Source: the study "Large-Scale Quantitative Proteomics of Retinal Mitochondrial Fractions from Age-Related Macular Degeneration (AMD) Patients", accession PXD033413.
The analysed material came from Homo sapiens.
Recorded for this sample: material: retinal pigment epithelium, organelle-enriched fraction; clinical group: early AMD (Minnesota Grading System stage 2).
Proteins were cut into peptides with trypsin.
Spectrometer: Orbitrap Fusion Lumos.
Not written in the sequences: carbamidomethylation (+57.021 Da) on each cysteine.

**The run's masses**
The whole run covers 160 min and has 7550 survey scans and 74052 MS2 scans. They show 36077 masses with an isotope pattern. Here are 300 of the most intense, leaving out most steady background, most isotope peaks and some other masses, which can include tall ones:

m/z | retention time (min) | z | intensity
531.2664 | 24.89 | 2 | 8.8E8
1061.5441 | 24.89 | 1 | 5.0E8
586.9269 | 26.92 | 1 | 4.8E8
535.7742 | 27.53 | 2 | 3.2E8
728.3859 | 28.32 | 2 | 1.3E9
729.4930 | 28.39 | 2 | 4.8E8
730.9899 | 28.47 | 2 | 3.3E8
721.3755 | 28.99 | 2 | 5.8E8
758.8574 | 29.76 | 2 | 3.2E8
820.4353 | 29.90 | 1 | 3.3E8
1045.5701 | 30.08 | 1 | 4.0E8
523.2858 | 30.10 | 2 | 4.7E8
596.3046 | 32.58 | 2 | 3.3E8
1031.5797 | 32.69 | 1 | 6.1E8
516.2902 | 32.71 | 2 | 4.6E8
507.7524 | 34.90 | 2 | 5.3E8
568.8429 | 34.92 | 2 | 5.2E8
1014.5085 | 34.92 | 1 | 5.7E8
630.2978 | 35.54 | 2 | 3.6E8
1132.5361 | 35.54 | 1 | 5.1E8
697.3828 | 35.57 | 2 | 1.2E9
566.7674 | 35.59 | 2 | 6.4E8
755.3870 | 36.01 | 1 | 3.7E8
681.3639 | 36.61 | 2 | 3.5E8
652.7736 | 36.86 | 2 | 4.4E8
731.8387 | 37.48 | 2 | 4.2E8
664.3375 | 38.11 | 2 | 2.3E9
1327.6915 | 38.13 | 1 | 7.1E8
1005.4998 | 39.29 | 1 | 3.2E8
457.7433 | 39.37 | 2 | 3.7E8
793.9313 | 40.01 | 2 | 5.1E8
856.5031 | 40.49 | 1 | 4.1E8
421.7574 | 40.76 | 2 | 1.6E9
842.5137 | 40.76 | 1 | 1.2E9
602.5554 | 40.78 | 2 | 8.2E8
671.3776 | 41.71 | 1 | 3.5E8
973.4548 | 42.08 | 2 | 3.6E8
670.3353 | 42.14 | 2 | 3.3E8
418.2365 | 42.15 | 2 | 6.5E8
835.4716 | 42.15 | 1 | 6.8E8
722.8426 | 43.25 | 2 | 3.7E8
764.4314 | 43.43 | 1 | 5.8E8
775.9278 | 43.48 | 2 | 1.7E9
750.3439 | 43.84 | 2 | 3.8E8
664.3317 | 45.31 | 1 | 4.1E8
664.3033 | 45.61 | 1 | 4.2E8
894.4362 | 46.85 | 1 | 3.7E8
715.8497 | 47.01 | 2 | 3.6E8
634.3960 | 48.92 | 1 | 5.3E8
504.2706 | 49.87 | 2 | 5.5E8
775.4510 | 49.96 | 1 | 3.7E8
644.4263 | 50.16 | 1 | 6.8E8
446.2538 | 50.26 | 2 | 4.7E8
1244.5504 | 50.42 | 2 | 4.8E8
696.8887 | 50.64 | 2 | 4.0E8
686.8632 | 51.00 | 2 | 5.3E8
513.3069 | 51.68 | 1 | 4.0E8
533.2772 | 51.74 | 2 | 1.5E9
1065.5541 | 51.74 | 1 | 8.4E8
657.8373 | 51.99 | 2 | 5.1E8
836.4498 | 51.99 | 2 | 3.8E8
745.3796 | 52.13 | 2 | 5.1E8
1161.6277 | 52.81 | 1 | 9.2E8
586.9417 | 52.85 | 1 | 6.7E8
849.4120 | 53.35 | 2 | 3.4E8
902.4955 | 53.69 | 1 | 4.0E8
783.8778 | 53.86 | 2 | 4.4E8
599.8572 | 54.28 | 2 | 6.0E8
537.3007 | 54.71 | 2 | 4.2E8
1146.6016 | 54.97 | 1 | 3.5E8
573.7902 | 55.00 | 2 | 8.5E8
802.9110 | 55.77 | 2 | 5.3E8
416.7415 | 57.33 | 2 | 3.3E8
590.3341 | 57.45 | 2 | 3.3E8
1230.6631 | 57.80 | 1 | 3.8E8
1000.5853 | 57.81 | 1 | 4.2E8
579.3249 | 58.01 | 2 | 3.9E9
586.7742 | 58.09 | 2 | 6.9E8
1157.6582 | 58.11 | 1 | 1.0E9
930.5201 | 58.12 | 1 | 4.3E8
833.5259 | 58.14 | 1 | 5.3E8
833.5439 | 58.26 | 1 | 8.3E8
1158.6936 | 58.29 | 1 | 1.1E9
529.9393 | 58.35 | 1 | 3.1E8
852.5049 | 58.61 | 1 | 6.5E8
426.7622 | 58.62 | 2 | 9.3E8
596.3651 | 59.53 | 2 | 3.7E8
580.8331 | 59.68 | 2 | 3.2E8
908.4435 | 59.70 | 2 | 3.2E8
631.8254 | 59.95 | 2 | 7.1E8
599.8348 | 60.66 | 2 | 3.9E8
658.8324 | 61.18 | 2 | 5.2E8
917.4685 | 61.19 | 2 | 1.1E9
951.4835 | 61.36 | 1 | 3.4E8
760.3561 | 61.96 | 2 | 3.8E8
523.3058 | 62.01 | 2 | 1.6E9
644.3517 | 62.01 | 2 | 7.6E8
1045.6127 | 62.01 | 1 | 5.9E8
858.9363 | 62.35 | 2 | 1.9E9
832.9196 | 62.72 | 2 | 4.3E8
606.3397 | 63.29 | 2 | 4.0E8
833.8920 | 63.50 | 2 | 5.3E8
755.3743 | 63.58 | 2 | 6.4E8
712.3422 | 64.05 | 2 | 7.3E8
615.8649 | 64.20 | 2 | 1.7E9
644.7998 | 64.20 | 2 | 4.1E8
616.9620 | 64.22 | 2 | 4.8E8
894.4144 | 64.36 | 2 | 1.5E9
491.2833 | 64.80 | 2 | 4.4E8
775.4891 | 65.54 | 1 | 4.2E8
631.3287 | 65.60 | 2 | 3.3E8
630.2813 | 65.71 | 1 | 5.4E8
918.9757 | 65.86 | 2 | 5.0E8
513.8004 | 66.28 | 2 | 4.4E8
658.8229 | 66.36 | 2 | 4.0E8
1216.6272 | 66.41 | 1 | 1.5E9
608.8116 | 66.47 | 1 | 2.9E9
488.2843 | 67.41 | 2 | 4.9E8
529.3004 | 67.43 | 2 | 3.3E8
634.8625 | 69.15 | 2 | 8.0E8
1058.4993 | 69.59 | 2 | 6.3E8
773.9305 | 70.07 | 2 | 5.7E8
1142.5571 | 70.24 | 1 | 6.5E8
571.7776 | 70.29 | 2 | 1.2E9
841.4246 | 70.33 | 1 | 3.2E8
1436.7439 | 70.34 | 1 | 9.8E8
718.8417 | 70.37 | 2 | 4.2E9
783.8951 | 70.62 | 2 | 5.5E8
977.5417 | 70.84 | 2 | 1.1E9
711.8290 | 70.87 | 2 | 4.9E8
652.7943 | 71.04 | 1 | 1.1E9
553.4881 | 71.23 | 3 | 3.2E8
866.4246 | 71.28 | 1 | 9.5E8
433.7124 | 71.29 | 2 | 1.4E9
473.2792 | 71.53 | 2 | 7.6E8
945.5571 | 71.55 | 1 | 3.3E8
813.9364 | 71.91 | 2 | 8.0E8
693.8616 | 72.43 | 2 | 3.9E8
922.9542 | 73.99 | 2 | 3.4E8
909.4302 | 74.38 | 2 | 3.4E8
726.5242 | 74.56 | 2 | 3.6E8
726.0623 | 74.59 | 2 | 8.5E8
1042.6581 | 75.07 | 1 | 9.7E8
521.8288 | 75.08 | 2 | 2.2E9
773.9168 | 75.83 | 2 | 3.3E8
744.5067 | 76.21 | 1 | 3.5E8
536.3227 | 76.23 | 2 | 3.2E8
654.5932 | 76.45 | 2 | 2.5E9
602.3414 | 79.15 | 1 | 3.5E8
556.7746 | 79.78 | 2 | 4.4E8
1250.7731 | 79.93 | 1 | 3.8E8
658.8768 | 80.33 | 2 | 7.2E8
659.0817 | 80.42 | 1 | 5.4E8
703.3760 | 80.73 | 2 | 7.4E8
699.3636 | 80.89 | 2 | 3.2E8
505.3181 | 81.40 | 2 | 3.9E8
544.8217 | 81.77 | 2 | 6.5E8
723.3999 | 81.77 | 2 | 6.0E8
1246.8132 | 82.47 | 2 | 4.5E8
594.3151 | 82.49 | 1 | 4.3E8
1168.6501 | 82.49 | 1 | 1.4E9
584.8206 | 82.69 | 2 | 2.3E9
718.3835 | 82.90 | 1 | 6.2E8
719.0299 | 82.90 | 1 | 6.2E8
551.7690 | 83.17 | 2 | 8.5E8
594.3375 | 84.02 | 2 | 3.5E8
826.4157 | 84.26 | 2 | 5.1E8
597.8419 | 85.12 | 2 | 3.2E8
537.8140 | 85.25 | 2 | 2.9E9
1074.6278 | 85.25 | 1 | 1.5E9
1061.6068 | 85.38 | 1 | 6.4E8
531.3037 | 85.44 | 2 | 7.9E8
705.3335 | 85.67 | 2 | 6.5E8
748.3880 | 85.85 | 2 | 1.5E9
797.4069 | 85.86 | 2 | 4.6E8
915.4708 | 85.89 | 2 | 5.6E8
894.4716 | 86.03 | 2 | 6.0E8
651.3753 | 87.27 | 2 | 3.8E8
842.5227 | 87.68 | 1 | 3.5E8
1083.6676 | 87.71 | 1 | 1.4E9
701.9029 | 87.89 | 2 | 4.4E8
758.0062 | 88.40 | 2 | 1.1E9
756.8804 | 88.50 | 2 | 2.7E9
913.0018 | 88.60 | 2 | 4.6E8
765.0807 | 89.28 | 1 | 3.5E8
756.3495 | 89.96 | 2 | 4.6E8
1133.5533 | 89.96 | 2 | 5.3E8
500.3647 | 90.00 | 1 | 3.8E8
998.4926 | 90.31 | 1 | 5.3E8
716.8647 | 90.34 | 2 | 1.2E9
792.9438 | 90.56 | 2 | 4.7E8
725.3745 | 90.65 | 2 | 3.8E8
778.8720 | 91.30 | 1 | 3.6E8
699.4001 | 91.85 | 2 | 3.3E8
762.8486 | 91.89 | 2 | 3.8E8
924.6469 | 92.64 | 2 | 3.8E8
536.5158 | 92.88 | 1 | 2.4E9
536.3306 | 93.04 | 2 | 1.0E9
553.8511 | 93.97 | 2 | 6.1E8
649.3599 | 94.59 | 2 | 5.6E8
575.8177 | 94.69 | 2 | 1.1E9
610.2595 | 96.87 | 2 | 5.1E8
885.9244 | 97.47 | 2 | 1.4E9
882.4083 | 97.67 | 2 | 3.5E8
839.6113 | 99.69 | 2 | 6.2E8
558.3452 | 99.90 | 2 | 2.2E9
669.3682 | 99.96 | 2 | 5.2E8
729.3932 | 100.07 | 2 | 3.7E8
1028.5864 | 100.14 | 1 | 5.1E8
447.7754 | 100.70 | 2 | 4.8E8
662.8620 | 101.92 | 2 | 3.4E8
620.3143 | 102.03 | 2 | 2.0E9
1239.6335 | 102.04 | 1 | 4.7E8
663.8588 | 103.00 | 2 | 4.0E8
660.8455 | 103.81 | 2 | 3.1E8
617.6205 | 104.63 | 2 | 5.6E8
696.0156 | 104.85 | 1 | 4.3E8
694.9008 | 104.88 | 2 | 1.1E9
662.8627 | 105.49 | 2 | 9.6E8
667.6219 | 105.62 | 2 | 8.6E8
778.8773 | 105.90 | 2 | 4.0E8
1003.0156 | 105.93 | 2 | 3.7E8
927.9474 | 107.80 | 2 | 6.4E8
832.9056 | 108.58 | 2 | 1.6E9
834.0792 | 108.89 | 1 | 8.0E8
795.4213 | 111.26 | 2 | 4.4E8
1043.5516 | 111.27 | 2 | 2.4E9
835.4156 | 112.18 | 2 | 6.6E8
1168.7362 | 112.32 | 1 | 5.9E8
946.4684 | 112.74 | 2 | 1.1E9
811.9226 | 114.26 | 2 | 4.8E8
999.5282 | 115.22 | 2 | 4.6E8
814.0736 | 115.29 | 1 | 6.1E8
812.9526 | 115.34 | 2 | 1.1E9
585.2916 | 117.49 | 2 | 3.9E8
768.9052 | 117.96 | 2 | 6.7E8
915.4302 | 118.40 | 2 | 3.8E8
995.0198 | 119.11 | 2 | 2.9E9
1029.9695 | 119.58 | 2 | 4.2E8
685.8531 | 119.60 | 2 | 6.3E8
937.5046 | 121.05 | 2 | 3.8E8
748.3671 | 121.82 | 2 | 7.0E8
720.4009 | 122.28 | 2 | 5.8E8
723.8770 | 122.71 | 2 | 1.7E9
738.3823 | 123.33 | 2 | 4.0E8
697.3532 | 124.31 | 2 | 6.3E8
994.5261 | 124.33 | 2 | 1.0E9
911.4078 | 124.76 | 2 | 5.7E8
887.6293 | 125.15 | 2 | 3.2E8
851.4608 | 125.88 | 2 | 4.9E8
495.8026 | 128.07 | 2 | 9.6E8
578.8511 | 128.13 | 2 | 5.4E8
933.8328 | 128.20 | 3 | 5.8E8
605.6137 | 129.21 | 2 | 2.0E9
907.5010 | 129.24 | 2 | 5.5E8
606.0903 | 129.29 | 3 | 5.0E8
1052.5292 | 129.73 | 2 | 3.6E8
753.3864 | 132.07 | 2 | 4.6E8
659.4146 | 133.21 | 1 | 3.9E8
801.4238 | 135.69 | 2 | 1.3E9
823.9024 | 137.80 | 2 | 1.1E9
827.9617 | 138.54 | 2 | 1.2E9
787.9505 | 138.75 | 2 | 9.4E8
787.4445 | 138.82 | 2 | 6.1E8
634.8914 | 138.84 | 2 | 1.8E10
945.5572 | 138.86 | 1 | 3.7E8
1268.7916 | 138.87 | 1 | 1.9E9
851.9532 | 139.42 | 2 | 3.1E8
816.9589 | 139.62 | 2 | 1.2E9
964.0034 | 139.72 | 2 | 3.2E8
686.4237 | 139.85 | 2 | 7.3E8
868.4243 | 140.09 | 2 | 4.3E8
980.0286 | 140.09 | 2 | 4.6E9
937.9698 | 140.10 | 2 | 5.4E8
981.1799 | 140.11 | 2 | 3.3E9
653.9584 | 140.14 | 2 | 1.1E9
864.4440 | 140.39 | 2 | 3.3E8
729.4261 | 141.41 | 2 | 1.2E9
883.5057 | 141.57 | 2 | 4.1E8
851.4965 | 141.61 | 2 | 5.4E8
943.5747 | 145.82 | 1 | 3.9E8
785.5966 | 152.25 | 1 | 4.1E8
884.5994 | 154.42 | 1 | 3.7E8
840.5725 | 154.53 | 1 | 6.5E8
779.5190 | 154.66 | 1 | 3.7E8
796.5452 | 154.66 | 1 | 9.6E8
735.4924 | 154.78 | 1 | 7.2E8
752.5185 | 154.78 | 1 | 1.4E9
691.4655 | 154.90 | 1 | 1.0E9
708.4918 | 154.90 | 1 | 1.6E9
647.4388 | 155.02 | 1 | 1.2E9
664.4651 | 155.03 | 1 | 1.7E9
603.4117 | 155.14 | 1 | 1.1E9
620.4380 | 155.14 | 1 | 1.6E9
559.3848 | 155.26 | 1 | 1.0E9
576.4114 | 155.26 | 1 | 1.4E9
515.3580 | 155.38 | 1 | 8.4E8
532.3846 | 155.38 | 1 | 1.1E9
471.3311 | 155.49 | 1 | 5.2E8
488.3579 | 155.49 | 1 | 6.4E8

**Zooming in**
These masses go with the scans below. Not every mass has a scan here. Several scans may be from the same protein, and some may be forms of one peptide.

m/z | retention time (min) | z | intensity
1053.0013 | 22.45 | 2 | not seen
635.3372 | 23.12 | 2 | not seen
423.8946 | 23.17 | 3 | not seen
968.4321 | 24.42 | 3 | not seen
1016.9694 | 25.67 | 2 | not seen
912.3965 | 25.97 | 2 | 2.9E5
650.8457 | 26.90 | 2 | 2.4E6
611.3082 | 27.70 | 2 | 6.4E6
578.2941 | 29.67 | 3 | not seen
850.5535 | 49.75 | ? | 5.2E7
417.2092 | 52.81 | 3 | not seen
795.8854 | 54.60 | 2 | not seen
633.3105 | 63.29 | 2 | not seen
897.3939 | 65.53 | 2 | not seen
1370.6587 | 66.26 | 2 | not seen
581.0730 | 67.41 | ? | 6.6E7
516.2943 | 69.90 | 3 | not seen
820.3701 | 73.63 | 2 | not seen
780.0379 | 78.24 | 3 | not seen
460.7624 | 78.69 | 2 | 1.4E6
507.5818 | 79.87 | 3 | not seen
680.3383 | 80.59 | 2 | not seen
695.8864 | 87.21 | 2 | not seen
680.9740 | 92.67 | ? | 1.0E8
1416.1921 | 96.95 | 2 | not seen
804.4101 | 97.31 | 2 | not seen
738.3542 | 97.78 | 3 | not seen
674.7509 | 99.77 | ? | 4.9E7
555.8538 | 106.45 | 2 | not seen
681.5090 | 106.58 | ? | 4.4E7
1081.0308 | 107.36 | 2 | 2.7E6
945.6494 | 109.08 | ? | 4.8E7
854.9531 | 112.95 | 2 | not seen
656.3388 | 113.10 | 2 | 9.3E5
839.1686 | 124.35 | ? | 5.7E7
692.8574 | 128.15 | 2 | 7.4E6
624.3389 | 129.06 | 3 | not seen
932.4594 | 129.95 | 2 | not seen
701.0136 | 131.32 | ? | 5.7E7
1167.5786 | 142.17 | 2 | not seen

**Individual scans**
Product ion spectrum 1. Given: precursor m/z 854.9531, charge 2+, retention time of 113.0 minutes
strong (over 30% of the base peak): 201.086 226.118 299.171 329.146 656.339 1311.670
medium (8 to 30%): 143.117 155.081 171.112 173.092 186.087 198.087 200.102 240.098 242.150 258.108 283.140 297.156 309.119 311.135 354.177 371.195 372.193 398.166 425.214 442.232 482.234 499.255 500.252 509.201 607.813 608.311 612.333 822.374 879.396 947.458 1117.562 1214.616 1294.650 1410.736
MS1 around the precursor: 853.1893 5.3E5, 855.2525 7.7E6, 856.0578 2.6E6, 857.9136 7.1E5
Fragment matches:
m/z 947.46: y7
m/z 1117.56: y9
m/z 1214.62: y10
m/z 607.81: y10^2
m/z 1311.67: y11
m/z 656.34: y11^2
m/z 1410.74: y12
m/z 186.09: b2
m/z 299.17: b3
m/z 1294.65: y11-NH3
m/z 608.31: y10^2 M+1
Top hit: QGIVPPGLTENELWR
ID confidence: 90%
Also possible: none in contention

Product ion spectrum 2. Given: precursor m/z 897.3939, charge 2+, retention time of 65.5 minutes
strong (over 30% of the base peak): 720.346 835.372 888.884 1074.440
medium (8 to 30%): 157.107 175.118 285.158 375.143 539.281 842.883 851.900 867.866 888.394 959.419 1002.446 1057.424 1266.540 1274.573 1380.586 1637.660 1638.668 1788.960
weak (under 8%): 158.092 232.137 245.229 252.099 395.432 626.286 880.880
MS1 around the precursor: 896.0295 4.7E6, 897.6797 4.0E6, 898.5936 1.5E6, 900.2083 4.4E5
Fragment matches:
m/z 175.12: y1
m/z 232.14: y2
m/z 720.35: y6
m/z 835.37: y7
m/z 1380.59: y11
m/z 1637.66: y13
m/z 959.42: b7
m/z 1074.44: b8
m/z 1274.57: b10
m/z 157.11: y1-H2O
m/z 158.09: y1-NH3
m/z 375.14: y3-NH3
m/z 1266.54: y10-NH3
m/z 1057.42: b8-NH3
m/z 888.39: p-H2O^2
m/z 888.88: p-NH3^2
m/z 1638.67: y13 M+1
Top hit: RPCPFWN(+0.98)DISQCGR
ID confidence: 98%
Also possible: none in contention

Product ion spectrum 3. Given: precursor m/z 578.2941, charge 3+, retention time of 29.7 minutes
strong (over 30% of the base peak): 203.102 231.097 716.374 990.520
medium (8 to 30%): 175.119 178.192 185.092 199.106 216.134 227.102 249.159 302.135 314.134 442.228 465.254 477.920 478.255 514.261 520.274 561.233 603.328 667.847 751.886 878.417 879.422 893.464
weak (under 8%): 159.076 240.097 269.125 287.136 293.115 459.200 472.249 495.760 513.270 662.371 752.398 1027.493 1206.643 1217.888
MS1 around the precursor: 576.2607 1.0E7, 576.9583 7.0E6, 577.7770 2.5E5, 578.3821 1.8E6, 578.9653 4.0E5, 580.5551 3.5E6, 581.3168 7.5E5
Fragment matches:
m/z 175.12: y1
m/z 893.46: y9
m/z 990.52: y10
m/z 495.76: y10^2
m/z 603.33: y12^2
m/z 667.85: y13^2
m/z 716.37: y14^2
m/z 477.92: y14^3
m/z 751.89: y15^2
m/z 231.10: b2
m/z 302.14: b3
m/z 879.42: b9-H2O
m/z 203.10: a2
m/z 199.11: internal-PE-CO
m/z 216.13: internal-SK
m/z 227.10: internal-PE
m/z 314.13: internal-PES
m/z 442.23: internal-PESK
m/z 478.26: y14^3 M+1
Top hit: TEAPESKPGSSSSLSLR
ID confidence: 99%
Also possible: none in contention

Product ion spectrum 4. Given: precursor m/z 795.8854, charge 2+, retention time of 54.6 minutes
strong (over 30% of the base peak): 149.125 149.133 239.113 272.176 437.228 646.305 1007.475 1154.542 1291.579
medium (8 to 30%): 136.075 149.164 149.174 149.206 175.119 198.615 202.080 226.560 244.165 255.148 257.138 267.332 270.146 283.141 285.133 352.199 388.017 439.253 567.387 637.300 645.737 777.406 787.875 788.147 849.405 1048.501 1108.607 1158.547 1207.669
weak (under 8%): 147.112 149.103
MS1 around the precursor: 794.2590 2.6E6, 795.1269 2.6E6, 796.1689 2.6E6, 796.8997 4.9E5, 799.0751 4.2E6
Fragment matches:
m/z 175.12: y1
m/z 849.41: y8
m/z 1007.48: y10
m/z 1154.54: y11
m/z 646.31: y12^2
m/z 437.23: b3
m/z 637.30: y12-H2O^2
m/z 272.18: a2
m/z 202.08: internal-NS
m/z 257.14: internal-HF-CO
m/z 285.13: internal-HF
Top hit: WIHFGTEVTNSSGR
ID confidence: 90%
Also possible: none in contention

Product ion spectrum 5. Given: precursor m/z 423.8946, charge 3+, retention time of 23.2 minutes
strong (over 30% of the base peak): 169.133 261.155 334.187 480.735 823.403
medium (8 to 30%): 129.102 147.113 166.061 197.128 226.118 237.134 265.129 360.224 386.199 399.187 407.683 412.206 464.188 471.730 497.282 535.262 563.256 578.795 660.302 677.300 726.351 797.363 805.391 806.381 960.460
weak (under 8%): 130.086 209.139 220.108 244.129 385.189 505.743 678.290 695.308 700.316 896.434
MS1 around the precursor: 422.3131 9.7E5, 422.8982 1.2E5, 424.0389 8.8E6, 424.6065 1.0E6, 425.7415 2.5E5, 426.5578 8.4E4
Fragment matches:
m/z 147.11: y1
m/z 261.16: y2
m/z 360.22: y3
m/z 497.28: y4
m/z 726.35: y6
m/z 823.40: y7
m/z 412.21: y7^2
m/z 960.46: y8
m/z 480.74: y8^2
m/z 578.80: y10^2
m/z 386.20: y10^3
m/z 129.10: y1-H2O
m/z 130.09: y1-NH3
m/z 244.13: y2-NH3
m/z 805.39: y7-H2O
m/z 806.38: y7-NH3
m/z 471.73: y8-H2O^2
m/z 169.13: internal-PV-CO
m/z 197.13: internal-PV
m/z 209.14: internal-VH-CO
m/z 237.13: internal-VH
m/z 334.19: internal-PVH
m/z 464.19: internal-HPND
m/z 563.26: internal-PNDHV
m/z 677.30: internal-PNDHVN
Top hit: IPVHPNDHVNK
ID confidence: 99%
Also possible: none in contention

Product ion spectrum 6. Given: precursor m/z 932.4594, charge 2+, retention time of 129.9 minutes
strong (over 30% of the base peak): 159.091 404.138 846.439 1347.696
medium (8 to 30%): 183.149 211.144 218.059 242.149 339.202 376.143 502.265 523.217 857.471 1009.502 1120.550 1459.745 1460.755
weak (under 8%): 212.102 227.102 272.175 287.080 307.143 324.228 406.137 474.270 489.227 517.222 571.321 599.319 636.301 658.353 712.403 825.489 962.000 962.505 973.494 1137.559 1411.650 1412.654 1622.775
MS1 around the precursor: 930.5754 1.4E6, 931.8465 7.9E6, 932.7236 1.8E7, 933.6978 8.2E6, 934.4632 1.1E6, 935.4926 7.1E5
Fragment matches:
m/z 307.14: y2
m/z 523.22: y4
m/z 636.30: y5
m/z 846.44: y7
m/z 1009.50: y8
m/z 1137.56: y9
m/z 1347.70: y11
m/z 218.06: b2
m/z 404.14: b3
m/z 517.22: b4
m/z 376.14: a3
m/z 489.23: a4
m/z 183.15: internal-IP-CO
m/z 211.14: internal-IP
m/z 242.15: internal-IQ
m/z 324.23: internal-IPI
m/z 339.20: internal-PIQ
m/z 502.27: internal-PIQY
m/z 599.32: internal-PIQYP
m/z 712.40: internal-PIQYPI
m/z 159.09: imm. W
Top hit: CGWIPIQYPIISECK
ID confidence: 99%
Also possible: none in contention

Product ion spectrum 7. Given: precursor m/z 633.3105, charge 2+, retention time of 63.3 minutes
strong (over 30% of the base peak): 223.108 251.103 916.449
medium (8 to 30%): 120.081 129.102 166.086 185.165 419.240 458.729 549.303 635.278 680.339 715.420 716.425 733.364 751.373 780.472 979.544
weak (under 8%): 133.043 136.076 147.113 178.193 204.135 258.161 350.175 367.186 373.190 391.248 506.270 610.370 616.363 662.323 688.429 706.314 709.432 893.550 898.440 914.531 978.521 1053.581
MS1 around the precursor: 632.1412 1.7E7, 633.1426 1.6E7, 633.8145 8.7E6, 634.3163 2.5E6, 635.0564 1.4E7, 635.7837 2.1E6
Fragment matches:
m/z 166.09: y1
m/z 635.28: y6
m/z 706.31: y7
m/z 916.45: y9
m/z 458.73: y9^2
m/z 251.10: b2
m/z 350.18: b3
m/z 898.44: y9-H2O
m/z 223.11: a2
m/z 419.24: internal-PLAH
m/z 506.27: internal-PLAHS
m/z 120.08: imm. F
m/z 136.08: imm. Y
Top hit: SYVPLAHSSSAF
ID confidence: 80%
Also possible: none in contention

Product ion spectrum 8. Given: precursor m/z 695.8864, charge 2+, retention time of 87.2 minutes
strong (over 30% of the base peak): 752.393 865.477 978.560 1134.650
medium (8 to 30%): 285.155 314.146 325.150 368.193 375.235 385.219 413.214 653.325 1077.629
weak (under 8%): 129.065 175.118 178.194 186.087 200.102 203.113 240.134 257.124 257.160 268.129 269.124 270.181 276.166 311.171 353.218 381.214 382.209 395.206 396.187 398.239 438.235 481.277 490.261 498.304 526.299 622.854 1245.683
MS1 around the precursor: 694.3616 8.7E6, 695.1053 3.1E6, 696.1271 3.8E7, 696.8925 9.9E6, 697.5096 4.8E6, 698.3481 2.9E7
Fragment matches:
m/z 175.12: y1
m/z 276.17: y2
m/z 375.24: y3
m/z 490.26: y4
m/z 653.33: y5
m/z 752.39: y6
m/z 865.48: y7
m/z 978.56: y8
m/z 1077.63: y9
m/z 1134.65: y10
m/z 129.07: b2
m/z 257.12: b3
m/z 314.15: b4
m/z 413.21: b5
m/z 526.30: b6
m/z 1245.68: y11-NH3
m/z 622.85: y11-H2O^2
m/z 395.21: b5-H2O
m/z 396.19: b5-NH3
m/z 385.22: a5
m/z 498.30: a6
m/z 186.09: internal-QG
m/z 200.10: internal-AQ
m/z 270.18: internal-GVI
m/z 285.16: internal-QGV
m/z 398.24: internal-QGVI
Top hit: GAQGVILVYDVTR
ID confidence: 99%
Also possible: none in contention

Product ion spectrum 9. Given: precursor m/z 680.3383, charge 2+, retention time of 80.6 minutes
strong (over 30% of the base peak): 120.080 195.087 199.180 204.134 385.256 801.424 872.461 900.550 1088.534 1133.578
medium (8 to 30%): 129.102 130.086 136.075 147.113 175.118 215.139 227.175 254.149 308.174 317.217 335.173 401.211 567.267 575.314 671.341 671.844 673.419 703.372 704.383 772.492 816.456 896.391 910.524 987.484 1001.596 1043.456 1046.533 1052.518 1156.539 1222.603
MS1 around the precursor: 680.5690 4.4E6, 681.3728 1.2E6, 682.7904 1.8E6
Fragment matches:
m/z 147.11: y1
m/z 204.13: y2
m/z 317.22: y3
m/z 1052.52: y9
m/z 1222.60: y11
m/z 195.09: b2
m/z 308.17: b3
m/z 567.27: b5
m/z 896.39: b8
m/z 1043.46: b9
m/z 1156.54: b10
m/z 129.10: y1-H2O
m/z 130.09: y1-NH3
m/z 671.34: p-H2O^2
m/z 120.08: imm. F
m/z 671.84: p-H2O^2 M+1
Top hit: HGICVVDDFLGK
ID confidence: 99%
Also possible: none in contention
Likely also present: GTITDAPGFDPLR (2+), giving y1 175.12, y3 385.26, y7 801.42, y8 872.46, y9 987.48, y10 1088.53

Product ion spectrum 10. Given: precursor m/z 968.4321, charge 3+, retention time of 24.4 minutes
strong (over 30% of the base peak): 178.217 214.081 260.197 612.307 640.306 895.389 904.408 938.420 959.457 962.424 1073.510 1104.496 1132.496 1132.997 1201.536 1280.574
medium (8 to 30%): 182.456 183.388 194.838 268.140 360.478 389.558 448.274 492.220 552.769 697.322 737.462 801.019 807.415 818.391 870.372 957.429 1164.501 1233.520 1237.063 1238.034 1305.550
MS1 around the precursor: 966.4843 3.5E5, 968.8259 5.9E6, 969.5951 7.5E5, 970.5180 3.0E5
Fragment matches:
m/z 260.20: y2
m/z 448.27: y4
m/z 807.42: y7
m/z 1073.51: y9
m/z 1233.52: y10
m/z 1132.50: y20^2
m/z 640.31: b7
m/z 697.32: b8
m/z 214.08: b3-H2O
m/z 612.31: a7
m/z 962.42: p-H2O^3
m/z 1133.00: y20^2 M+1
Top hit: GSSLSAHGPEAHATETHCHETEESTIK
ID confidence: 90%
Also possible: none in contention

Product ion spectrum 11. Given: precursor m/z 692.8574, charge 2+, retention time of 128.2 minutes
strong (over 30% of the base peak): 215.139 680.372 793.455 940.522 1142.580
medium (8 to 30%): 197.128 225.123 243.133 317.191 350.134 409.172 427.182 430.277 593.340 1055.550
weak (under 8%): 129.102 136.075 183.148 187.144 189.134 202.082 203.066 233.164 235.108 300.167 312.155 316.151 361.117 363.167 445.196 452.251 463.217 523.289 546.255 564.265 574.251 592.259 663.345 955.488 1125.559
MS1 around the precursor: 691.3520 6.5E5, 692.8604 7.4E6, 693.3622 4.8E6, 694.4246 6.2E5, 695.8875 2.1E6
Fragment matches:
m/z 189.13: y1
m/z 317.19: y2
m/z 430.28: y3
m/z 593.34: y4
m/z 680.37: y5
m/z 793.46: y6
m/z 940.52: y7
m/z 1055.55: y8
m/z 1142.58: y9
m/z 243.13: b2
m/z 445.20: b4
m/z 592.26: b5
m/z 300.17: y2-NH3
m/z 663.35: y5-NH3
m/z 1125.56: y9-NH3
m/z 225.12: b2-H2O
m/z 312.16: b3-H2O
m/z 427.18: b4-H2O
m/z 574.25: b5-H2O
m/z 215.14: a2
m/z 564.27: a5
m/z 203.07: internal-SD
m/z 316.15: internal-LSD
m/z 350.13: internal-SDF
m/z 463.22: internal-LSDF
m/z 136.08: imm. Y
Top hit: ELSDFISYLQR(+14.02)
ID confidence: 90%
Also possible: none in contention

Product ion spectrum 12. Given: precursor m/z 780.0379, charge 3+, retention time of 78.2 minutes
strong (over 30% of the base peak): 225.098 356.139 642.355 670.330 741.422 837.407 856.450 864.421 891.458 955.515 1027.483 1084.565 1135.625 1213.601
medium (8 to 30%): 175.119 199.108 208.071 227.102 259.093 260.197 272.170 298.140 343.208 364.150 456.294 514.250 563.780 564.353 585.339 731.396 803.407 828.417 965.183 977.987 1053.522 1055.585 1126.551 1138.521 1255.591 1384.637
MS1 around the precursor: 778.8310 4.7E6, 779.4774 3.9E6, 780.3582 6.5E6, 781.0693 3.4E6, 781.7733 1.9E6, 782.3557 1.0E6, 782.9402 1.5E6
Fragment matches:
m/z 260.20: y2
m/z 1135.63: y10
m/z 225.10: b2
m/z 356.14: b3
Top hit: SHMMDVQ(+0.98)GSTQDSAIKDFVLK
ID confidence: 30%
Also possible: SHMMDVQGSTQ(+0.98)DSAIKDFVLK (25%)
Same sequence; the site is what is uncertain.

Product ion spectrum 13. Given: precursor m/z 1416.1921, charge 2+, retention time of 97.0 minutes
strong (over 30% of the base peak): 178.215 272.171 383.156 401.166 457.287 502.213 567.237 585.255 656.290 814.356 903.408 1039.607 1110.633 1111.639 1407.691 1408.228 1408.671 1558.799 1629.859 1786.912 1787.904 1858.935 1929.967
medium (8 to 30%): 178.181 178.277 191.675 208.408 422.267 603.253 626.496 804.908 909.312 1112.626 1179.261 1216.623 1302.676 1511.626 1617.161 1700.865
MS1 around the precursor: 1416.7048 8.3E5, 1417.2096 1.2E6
Fragment matches:
m/z 272.17: y2
m/z 457.29: y4
m/z 1039.61: y9
m/z 1110.63: y10
m/z 1786.91: y18
m/z 401.17: b4
m/z 502.21: b5
m/z 603.25: b6
m/z 903.41: b10
m/z 383.16: b4-H2O
m/z 585.26: b6-H2O
m/z 656.29: b7-H2O
m/z 814.36: b9-H2O
m/z 1407.69: p-NH3^2
m/z 1787.90: y18 M+1
Top hit: (+42.01)-ADTATTASAAAASAASASSDAPPFQLGKPR
ID confidence: 90%
Also possible: none in contention

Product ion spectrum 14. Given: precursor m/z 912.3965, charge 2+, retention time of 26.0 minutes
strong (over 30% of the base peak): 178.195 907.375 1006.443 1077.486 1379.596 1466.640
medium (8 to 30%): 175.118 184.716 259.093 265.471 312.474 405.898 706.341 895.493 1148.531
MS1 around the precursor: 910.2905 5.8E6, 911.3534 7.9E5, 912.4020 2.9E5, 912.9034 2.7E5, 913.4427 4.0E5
Fragment matches:
m/z 175.12: y1
m/z 907.38: y8
m/z 1006.44: y9
m/z 1077.49: y10
m/z 1148.53: y11
m/z 1379.60: y14
m/z 1466.64: y15
m/z 259.09: b2
Top hit: EEVSGSSAAVTENADSDR
ID confidence: 90%
Also possible: none in contention

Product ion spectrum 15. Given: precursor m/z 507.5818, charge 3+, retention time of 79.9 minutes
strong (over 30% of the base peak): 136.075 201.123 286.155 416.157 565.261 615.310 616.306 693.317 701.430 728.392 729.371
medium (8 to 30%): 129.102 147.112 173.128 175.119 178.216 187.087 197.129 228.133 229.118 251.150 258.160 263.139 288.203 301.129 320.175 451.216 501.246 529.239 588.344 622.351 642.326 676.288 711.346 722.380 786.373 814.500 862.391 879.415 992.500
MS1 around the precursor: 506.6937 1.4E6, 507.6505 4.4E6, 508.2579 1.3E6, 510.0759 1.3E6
Fragment matches:
m/z 320.18: y2
m/z 451.22: y3
m/z 565.26: y4
m/z 693.32: y5
m/z 879.42: y7
m/z 992.50: y8
m/z 229.12: b2
m/z 529.24: b4
m/z 642.33: b5
m/z 676.29: y5-NH3
m/z 862.39: y7-NH3
m/z 711.35: b6-H2O
m/z 201.12: a2
m/z 501.25: a4
m/z 228.13: internal-VQ
m/z 251.15: internal-HI
m/z 301.13: internal-YH
m/z 416.16: internal-DYH
m/z 136.08: imm. Y
Top hit: LDYHISVQNMMR(+14.02)
ID confidence: 50%
Also possible: none in contention

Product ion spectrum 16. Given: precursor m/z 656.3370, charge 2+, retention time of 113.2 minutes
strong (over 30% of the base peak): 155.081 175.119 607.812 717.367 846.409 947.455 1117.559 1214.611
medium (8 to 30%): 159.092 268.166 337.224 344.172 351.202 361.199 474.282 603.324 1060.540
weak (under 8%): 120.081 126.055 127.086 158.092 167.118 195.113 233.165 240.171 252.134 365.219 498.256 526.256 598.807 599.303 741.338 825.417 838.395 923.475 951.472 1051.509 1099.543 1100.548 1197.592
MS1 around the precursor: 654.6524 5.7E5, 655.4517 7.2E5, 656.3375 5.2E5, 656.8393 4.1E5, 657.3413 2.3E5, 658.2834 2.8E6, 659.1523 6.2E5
Compared with scan 1, this peptide measures about 397.23 Da lighter. Recurring here: scan 1's y7, y9, y10 and y10^2.
Fragment matches:
m/z 175.12: y1
m/z 361.20: y2
m/z 474.28: y3
m/z 603.32: y4
m/z 717.37: y5
m/z 846.41: y6
m/z 947.46: y7
m/z 1060.54: y8
m/z 1117.56: y9
m/z 1214.61: y10
m/z 607.81: y10^2
m/z 195.11: b2
m/z 252.13: b3
m/z 365.22: b4
m/z 838.40: b8
m/z 951.47: b9
m/z 158.09: y1-NH3
m/z 344.17: y2-NH3
m/z 1099.54: y9-H2O
m/z 1197.59: y10-NH3
m/z 598.81: y10-H2O^2
m/z 599.30: y10-NH3^2
m/z 167.12: a2
m/z 337.22: a4
m/z 127.09: internal-PG-CO
m/z 155.08: internal-PG
m/z 268.17: internal-PGL
m/z 498.26: internal-PGLTE
m/z 159.09: imm. W
m/z 1100.55: y9-H2O M+1
Top hit: PPGLTENELWR
ID confidence: 99%
Also possible: none in contention

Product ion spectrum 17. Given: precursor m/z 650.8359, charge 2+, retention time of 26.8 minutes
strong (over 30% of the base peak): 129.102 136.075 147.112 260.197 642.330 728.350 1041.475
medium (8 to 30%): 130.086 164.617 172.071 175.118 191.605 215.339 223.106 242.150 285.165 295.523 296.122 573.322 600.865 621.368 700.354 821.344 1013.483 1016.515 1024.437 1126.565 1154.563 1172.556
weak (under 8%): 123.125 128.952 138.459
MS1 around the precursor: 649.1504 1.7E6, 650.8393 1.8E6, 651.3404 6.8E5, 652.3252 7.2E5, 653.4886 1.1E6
Fragment matches:
m/z 147.11: y1
m/z 260.20: y2
m/z 573.32: y5
m/z 1016.52: y10
m/z 285.17: b2
m/z 728.35: b7
m/z 1041.48: b10
m/z 1154.56: b11
m/z 129.10: y1-H2O
m/z 130.09: y1-NH3
m/z 1024.44: b10-NH3
m/z 700.35: a7
m/z 1013.48: a10
m/z 1126.57: a11
m/z 642.33: p-NH3^2
Top hit: QRPSGAMPSEIK
ID confidence: 90%
Also possible: none in contention

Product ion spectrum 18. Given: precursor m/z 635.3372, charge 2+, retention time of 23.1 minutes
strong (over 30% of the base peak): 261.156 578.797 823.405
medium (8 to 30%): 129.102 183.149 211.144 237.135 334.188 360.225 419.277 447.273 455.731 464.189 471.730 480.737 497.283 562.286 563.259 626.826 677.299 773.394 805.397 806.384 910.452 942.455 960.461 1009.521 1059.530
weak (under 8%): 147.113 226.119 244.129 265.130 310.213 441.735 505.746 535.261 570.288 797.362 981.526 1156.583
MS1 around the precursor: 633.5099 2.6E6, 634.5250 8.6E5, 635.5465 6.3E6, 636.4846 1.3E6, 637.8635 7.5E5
Same neutral mass as scan 5, at another charge and at about the same time. Shared peaks include scan 5's y1, y2, y3, y4, y7, y8, y8^2 and y10^2.
Fragment matches:
m/z 147.11: y1
m/z 261.16: y2
m/z 360.23: y3
m/z 497.28: y4
m/z 823.41: y7
m/z 960.46: y8
m/z 480.74: y8^2
m/z 1059.53: y9
m/z 1156.58: y10
m/z 578.80: y10^2
m/z 211.14: b2
m/z 310.21: b3
m/z 447.27: b4
m/z 773.39: b7
m/z 910.45: b8
m/z 455.73: b8^2
m/z 1009.52: b9
m/z 562.29: b10^2
m/z 129.10: y1-H2O
m/z 244.13: y2-NH3
m/z 805.40: y7-H2O
m/z 806.38: y7-NH3
m/z 942.46: y8-H2O
m/z 471.73: y8-H2O^2
m/z 570.29: y10-NH3^2
m/z 183.15: a2
m/z 419.28: a4
m/z 981.53: a9
m/z 626.83: p-NH3^2
m/z 237.14: internal-VH
m/z 334.19: internal-PVH
m/z 464.19: internal-HPND
m/z 563.26: internal-PNDHV
m/z 677.30: internal-PNDHVN
Top hit: IPVHPNDHVNK
ID confidence: 99%
Also possible: none in contention

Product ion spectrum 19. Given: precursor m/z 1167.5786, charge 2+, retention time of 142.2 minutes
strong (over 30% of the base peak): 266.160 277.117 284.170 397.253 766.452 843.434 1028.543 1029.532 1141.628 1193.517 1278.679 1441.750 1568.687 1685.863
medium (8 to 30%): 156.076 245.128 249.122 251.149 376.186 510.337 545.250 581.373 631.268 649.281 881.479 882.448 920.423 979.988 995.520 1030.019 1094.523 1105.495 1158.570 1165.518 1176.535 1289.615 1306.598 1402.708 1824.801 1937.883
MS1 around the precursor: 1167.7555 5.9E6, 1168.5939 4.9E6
Fragment matches:
m/z 284.17: y2
m/z 581.37: y5
m/z 245.13: b2
m/z 1094.52: b19^2
m/z 266.16: y2-H2O
m/z 1158.57: p-H2O^2
Top hit: LMVKDMSSIYSM(+15.99)YSTLLAHK
ID confidence: 30%
Also possible: LMVKDM(+15.99)SSIYSMYSTLLAHK (25%)
Same sequence; the site is what is uncertain.

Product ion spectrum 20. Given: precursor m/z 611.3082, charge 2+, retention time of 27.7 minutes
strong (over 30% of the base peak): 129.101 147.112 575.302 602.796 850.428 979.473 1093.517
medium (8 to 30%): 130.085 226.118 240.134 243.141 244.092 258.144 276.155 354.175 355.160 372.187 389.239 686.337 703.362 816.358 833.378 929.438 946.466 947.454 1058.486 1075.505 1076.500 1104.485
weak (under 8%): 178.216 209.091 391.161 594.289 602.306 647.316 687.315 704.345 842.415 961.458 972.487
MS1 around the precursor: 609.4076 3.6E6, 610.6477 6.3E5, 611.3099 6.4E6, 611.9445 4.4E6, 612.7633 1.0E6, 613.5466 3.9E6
Fragment matches:
m/z 147.11: y1
m/z 276.16: y2
m/z 389.24: y3
m/z 575.30: y5
m/z 703.36: y6
m/z 850.43: y7
m/z 979.47: y8
m/z 1093.52: y9
m/z 243.14: b2
m/z 372.19: b3
m/z 647.32: b5
m/z 833.38: b7
m/z 946.47: b8
m/z 1075.51: b9
m/z 129.10: y1-H2O
m/z 130.09: y1-NH3
m/z 258.14: y2-H2O
m/z 961.46: y8-H2O
m/z 1076.50: y9-NH3
m/z 226.12: b2-NH3
m/z 354.18: b3-H2O
m/z 355.16: b3-NH3
m/z 687.32: b6-NH3
m/z 816.36: b7-NH3
m/z 929.44: b8-NH3
m/z 1058.49: b9-NH3
m/z 602.31: p-H2O^2
m/z 602.80: p-NH3^2
m/z 244.09: internal-NE
m/z 391.16: internal-NEF
Top hit: KNEFQGELEK
ID confidence: 99%
Also possible: none in contention

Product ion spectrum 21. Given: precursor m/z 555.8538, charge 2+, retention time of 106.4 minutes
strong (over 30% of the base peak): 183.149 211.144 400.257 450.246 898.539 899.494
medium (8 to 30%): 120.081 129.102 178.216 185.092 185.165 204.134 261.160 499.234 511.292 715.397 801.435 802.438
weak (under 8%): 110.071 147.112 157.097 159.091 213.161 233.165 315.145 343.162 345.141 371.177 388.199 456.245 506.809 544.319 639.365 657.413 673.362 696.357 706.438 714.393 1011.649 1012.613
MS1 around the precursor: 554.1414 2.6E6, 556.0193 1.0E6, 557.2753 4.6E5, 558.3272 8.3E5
Fragment matches:
m/z 147.11: y1
m/z 544.32: y4
m/z 657.41: y5
m/z 898.54: y8
m/z 1011.65: y9
m/z 213.16: b2
m/z 129.10: y1-H2O
m/z 185.17: a2
m/z 110.07: imm. H
m/z 120.08: imm. F
Top hit: VLGALLHFLK
ID confidence: 99%
Also possible: none in contention

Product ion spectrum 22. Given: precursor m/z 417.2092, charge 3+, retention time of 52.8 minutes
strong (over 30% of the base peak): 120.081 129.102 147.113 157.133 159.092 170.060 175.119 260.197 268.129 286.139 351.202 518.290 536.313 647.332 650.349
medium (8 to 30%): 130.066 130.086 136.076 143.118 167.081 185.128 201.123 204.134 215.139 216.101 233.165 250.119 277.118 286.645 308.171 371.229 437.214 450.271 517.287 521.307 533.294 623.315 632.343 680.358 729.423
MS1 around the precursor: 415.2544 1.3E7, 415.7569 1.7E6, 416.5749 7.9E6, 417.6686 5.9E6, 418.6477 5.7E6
Fragment matches: none made
Top hit: unassigned

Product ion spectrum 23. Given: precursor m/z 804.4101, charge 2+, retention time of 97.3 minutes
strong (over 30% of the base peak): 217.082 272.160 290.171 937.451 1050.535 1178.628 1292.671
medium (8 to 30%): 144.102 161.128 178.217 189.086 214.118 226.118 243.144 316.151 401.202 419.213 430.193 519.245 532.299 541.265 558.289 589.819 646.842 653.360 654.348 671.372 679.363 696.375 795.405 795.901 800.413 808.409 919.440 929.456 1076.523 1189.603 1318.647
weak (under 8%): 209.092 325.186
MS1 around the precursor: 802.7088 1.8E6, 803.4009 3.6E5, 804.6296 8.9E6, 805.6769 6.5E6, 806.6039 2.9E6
Fragment matches:
m/z 937.45: y8
m/z 1050.54: y9
m/z 558.29: b5
m/z 671.37: b6
m/z 919.44: y8-H2O
m/z 541.27: b5-NH3
m/z 653.36: b6-H2O
m/z 654.35: b6-NH3
m/z 795.41: p-H2O^2
m/z 795.90: p-NH3^2
Top hit: LRACGLNFADLMAR
ID confidence: 60%
Also possible: none in contention

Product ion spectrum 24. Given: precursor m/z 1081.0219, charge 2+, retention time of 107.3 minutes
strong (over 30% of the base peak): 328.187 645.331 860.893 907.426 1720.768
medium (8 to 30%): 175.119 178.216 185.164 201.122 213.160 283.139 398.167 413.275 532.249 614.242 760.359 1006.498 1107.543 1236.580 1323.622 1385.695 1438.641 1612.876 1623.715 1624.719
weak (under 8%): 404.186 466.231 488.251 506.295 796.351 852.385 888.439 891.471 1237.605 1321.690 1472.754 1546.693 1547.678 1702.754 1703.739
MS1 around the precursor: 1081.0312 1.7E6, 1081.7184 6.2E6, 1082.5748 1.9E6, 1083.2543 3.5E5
Fragment matches:
m/z 175.12: y1
m/z 404.19: y3
m/z 532.25: y4
m/z 645.33: y5
m/z 760.36: y6
m/z 907.43: y7
m/z 1006.50: y8
m/z 1107.54: y9
m/z 1236.58: y10
m/z 1323.62: y11
m/z 1438.64: y12
m/z 1623.72: y14
m/z 1720.77: y15
m/z 860.89: y15^2
m/z 213.16: b2
m/z 328.19: b3
m/z 1702.75: y15-H2O
m/z 1703.74: y15-NH3
m/z 852.39: y15-NH3^2
m/z 1237.61: b12-NH3
m/z 185.16: a2
m/z 201.12: internal-TV
m/z 283.14: internal-PGQ
m/z 398.17: internal-PGQD
m/z 614.24: internal-PGQDSE
m/z 1624.72: y14 M+1
Top hit: VLDIPGQDSETVFDIQNDR
ID confidence: 99%
Also possible: none in contention

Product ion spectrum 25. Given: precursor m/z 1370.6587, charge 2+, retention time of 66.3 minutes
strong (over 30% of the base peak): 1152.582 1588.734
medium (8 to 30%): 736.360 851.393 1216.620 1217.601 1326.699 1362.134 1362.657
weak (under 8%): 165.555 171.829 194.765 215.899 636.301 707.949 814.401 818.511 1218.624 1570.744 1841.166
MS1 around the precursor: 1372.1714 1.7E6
Fragment matches:
m/z 736.36: y7
m/z 851.39: y8
m/z 1588.73: y14
m/z 1152.58: b11
m/z 1570.74: y14-H2O
m/z 1362.13: p-NH3^2
Top hit: RIPVSQPGMADPHQLFDDTSSAQSR
ID confidence: 60%
Also possible: none in contention

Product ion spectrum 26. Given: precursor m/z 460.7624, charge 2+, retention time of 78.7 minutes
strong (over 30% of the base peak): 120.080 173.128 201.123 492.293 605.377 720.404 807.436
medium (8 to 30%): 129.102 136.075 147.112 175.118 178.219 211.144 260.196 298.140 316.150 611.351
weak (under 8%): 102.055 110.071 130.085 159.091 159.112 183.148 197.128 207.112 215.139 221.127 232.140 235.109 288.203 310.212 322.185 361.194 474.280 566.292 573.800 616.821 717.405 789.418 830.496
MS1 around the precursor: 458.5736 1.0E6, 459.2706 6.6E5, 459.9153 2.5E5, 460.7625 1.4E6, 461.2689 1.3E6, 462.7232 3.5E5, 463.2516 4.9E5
Fragment matches:
m/z 175.12: y1
m/z 322.19: y2
m/z 492.29: y4
m/z 605.38: y5
m/z 720.40: y6
m/z 807.44: y7
m/z 201.12: b2
m/z 316.15: b3
m/z 474.28: y4-H2O
m/z 789.42: y7-H2O
m/z 298.14: b3-H2O
m/z 173.13: a2
m/z 120.08: imm. F
Top hit: ISDLGLFR
ID confidence: 99%
Also possible: none in contention

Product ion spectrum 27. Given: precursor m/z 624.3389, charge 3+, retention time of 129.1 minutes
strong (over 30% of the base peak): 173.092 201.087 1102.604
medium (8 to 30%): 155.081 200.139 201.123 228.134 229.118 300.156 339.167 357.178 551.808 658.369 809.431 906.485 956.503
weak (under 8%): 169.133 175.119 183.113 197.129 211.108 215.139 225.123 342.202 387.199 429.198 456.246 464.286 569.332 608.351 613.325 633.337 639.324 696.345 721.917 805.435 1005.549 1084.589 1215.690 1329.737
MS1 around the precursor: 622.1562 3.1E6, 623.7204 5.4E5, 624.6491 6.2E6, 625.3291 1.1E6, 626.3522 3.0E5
Fragment matches: none made
Top hit: unassigned

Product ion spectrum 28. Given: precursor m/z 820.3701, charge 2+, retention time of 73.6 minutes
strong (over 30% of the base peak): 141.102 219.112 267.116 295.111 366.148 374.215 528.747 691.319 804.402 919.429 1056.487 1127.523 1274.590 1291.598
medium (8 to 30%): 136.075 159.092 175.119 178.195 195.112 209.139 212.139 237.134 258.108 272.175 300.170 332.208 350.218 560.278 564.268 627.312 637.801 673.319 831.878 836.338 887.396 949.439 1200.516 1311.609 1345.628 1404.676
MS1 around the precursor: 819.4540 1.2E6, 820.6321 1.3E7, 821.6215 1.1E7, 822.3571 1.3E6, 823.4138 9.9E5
Fragment matches:
m/z 175.12: y1
m/z 374.22: y3
m/z 560.28: y5
m/z 691.32: y6
m/z 804.40: y7
m/z 919.43: y8
m/z 1056.49: y9
m/z 528.75: y9^2
m/z 1127.52: y10
m/z 564.27: y10^2
m/z 1274.59: y11
m/z 637.80: y11^2
m/z 1345.63: y12
m/z 673.32: y12^2
m/z 295.11: b2
m/z 366.15: b3
m/z 836.34: b7
m/z 267.12: a2
m/z 219.11: internal-AF
m/z 258.11: internal-ADA
m/z 136.08: imm. Y
Top hit: YMAFAHDLMADAQR
ID confidence: 99%
Also possible: none in contention

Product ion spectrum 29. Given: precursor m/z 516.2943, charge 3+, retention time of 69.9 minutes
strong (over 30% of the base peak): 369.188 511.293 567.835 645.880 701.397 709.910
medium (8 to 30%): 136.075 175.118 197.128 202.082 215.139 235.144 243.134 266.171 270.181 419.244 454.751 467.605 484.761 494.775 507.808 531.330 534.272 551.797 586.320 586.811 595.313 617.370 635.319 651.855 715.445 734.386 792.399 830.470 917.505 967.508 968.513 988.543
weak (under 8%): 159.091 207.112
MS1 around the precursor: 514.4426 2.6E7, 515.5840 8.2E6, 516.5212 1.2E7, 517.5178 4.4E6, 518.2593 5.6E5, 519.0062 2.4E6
Fragment matches:
m/z 175.12: y1
m/z 266.17: y4^2
m/z 454.75: y7^2
m/z 511.29: y8^2
m/z 567.84: y9^2
m/z 617.37: y10^2
m/z 645.88: y11^2
m/z 709.91: y12^2
m/z 792.40: y6-NH3
m/z 701.40: y12-NH3^2
m/z 270.18: internal-GVI
m/z 136.08: imm. Y
Top hit: GAQGVILVYDVTRR
ID confidence: 99%
Also possible: none in contention

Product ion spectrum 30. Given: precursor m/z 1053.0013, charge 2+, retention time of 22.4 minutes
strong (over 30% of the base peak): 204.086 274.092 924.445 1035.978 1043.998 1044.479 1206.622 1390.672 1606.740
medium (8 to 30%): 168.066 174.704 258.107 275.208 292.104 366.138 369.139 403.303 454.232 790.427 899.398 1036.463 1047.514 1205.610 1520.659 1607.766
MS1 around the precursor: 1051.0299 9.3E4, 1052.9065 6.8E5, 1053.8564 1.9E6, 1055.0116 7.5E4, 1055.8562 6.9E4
Fragment matches:
m/z 275.21: y2
m/z 403.30: y3
m/z 790.43: y6
m/z 1047.51: y9
m/z 1205.61: y11
m/z 1390.67: y13
m/z 1606.74: y15
m/z 924.45: y18^2
m/z 258.11: b2
m/z 369.14: b4-NH3
m/z 1044.00: p-H2O^2
m/z 1044.48: p-NH3^2
m/z 1206.62: y11 M+1
Top hit: QEAGISEGQGTAGEEEEKKK
ID confidence: 90%
Also possible: none in contention

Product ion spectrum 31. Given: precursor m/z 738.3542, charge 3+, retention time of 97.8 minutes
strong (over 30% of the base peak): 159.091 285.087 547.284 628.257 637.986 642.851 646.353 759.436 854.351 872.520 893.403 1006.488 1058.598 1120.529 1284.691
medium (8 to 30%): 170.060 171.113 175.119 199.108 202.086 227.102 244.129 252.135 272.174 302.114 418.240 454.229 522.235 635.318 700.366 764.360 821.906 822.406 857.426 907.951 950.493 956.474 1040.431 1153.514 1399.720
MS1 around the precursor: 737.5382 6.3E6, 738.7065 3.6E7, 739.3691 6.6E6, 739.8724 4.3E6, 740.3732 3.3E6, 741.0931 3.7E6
Fragment matches:
m/z 175.12: y1
m/z 418.24: y3
m/z 547.28: y4
m/z 646.35: y5
m/z 759.44: y6
m/z 872.52: y7
m/z 1058.60: y8
m/z 1284.69: y10
m/z 642.85: y10^2
m/z 1399.72: y11
m/z 700.37: y11^2
m/z 821.91: y13^2
m/z 857.43: y14^2
m/z 907.95: y15^2
m/z 956.47: y16^2
m/z 637.99: y16^3
m/z 302.11: b2
m/z 171.11: internal-PT-CO
m/z 199.11: internal-PT
m/z 227.10: internal-PE
m/z 244.13: internal-KD
m/z 628.26: internal-PTANED
m/z 159.09: imm. W
m/z 822.41: y13^2 M+1
Top hit: WDPTANEDPEWILVEKDR
ID confidence: 99%
Also possible: none in contention

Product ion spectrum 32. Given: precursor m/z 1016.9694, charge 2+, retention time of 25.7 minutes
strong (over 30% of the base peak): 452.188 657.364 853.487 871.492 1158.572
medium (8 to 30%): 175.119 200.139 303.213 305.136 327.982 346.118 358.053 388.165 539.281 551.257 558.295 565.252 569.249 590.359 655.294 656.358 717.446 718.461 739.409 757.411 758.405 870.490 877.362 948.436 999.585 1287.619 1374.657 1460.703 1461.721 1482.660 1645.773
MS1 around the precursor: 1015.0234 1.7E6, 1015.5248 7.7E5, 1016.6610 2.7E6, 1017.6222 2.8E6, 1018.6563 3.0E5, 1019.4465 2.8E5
Fragment matches:
m/z 175.12: y1
m/z 303.21: y2
m/z 948.44: y8
m/z 1158.57: y10
m/z 1460.70: y13
m/z 1645.77: y15
m/z 388.17: b3
m/z 558.30: y5-H2O
m/z 200.14: a2
m/z 346.12: internal-CGQ
Top hit: NLCGQSSQPLNEEGSEKR
ID confidence: 90%
Also possible: none in contention

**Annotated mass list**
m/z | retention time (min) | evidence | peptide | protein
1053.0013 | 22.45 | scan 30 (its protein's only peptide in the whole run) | QEAGISEGQGTAGEEEEKKK | DENR (rests on one peptide)
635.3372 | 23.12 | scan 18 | IPVHPNDHVNK | FH
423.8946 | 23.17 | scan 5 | IPVHPNDHVNK | FH
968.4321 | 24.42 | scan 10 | GSSLSAHGPEAHATETHCHETEESTIK | SLC16A4
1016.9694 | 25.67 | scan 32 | NLCGQSSQPLNEEGSEKR | TMEM176B
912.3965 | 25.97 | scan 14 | EEVSGSSAAVTENADSDR | ITPRID2
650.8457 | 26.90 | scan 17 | QRPSGAMPSEIK | NOG
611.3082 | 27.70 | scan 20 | KNEFQGELEK | GOLM1
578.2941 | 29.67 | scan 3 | TEAPESKPGSSSSLSLR | CLN3
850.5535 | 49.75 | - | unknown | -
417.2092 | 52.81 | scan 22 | unknown | -
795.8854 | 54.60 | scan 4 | WIHFGTEVTNSSGR | PITPNM1
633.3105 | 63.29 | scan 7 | SYVPLAHSSSAF (uncertain) | PMEL, if the peptide is right
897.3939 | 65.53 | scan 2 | RPCPFWN(+0.98)DISQCGR | ERO1A
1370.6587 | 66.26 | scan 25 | RIPVSQPGMADPHQLFDDTSSAQSR (uncertain) | YIF1B, if the peptide is right
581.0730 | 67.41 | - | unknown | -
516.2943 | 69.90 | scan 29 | GAQGVILVYDVTRR | RAB18
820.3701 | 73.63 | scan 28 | YMAFAHDLMADAQR | ARSA
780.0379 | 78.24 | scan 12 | SHMMDVQ(+0.98)GSTQDSAIKDFVLK (only a guess) | PDIA4, if the peptide is right
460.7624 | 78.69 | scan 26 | ISDLGLFR | ROR2
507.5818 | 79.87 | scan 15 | LDYHISVQNMMR(+14.02) (uncertain) | ATP5PB, if the peptide is right
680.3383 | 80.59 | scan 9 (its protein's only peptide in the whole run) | HGICVVDDFLGK | EGLN1 (rests on one peptide)
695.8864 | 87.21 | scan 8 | GAQGVILVYDVTR | RAB18
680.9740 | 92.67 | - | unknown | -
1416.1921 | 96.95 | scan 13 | (+42.01)-ADTATTASAAAASAASASSDAPPFQLGKPR | SFXN5
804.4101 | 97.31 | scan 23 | LRACGLNFADLMAR (uncertain) | VAT1, if the peptide is right
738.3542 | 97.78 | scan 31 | WDPTANEDPEWILVEKDR | RCN2
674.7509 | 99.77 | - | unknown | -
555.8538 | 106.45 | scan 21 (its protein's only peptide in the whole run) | VLGALLHFLK | EPB42 (rests on one peptide)
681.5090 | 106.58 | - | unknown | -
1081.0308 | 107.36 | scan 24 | VLDIPGQDSETVFDIQNDR | PKN2
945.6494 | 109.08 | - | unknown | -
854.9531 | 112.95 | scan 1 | QGIVPPGLTENELWR | SFXN1
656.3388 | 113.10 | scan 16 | PPGLTENELWR | SFXN1
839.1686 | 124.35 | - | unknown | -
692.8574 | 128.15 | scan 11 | ELSDFISYLQR(+14.02) | PDIA3
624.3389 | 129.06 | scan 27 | unknown | -
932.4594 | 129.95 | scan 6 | CGWIPIQYPIISECK | NOG
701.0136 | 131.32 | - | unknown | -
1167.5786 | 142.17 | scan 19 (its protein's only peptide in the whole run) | LMVKDMSSIYSM(+15.99)YSTLLAHK (only a guess) | UTP20, if the peptide is right (rests on one peptide)

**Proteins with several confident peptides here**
- Scans 1 and 16: 2 peptides of Sideroflexin-1 (SFXN1, Q9H9B4). These scans cover residues 56-70 of its 322 residues.
- Scans 6 and 17: 2 peptides of Noggin (NOG, Q13253). These scans cover residues 110-121 and 215-229 of its 232 residues.
- Scans 8 and 29: 2 peptides of Ras-related protein Rab-18 (RAB18, Q9NP72). These scans cover residues 80-93 of its 206 residues.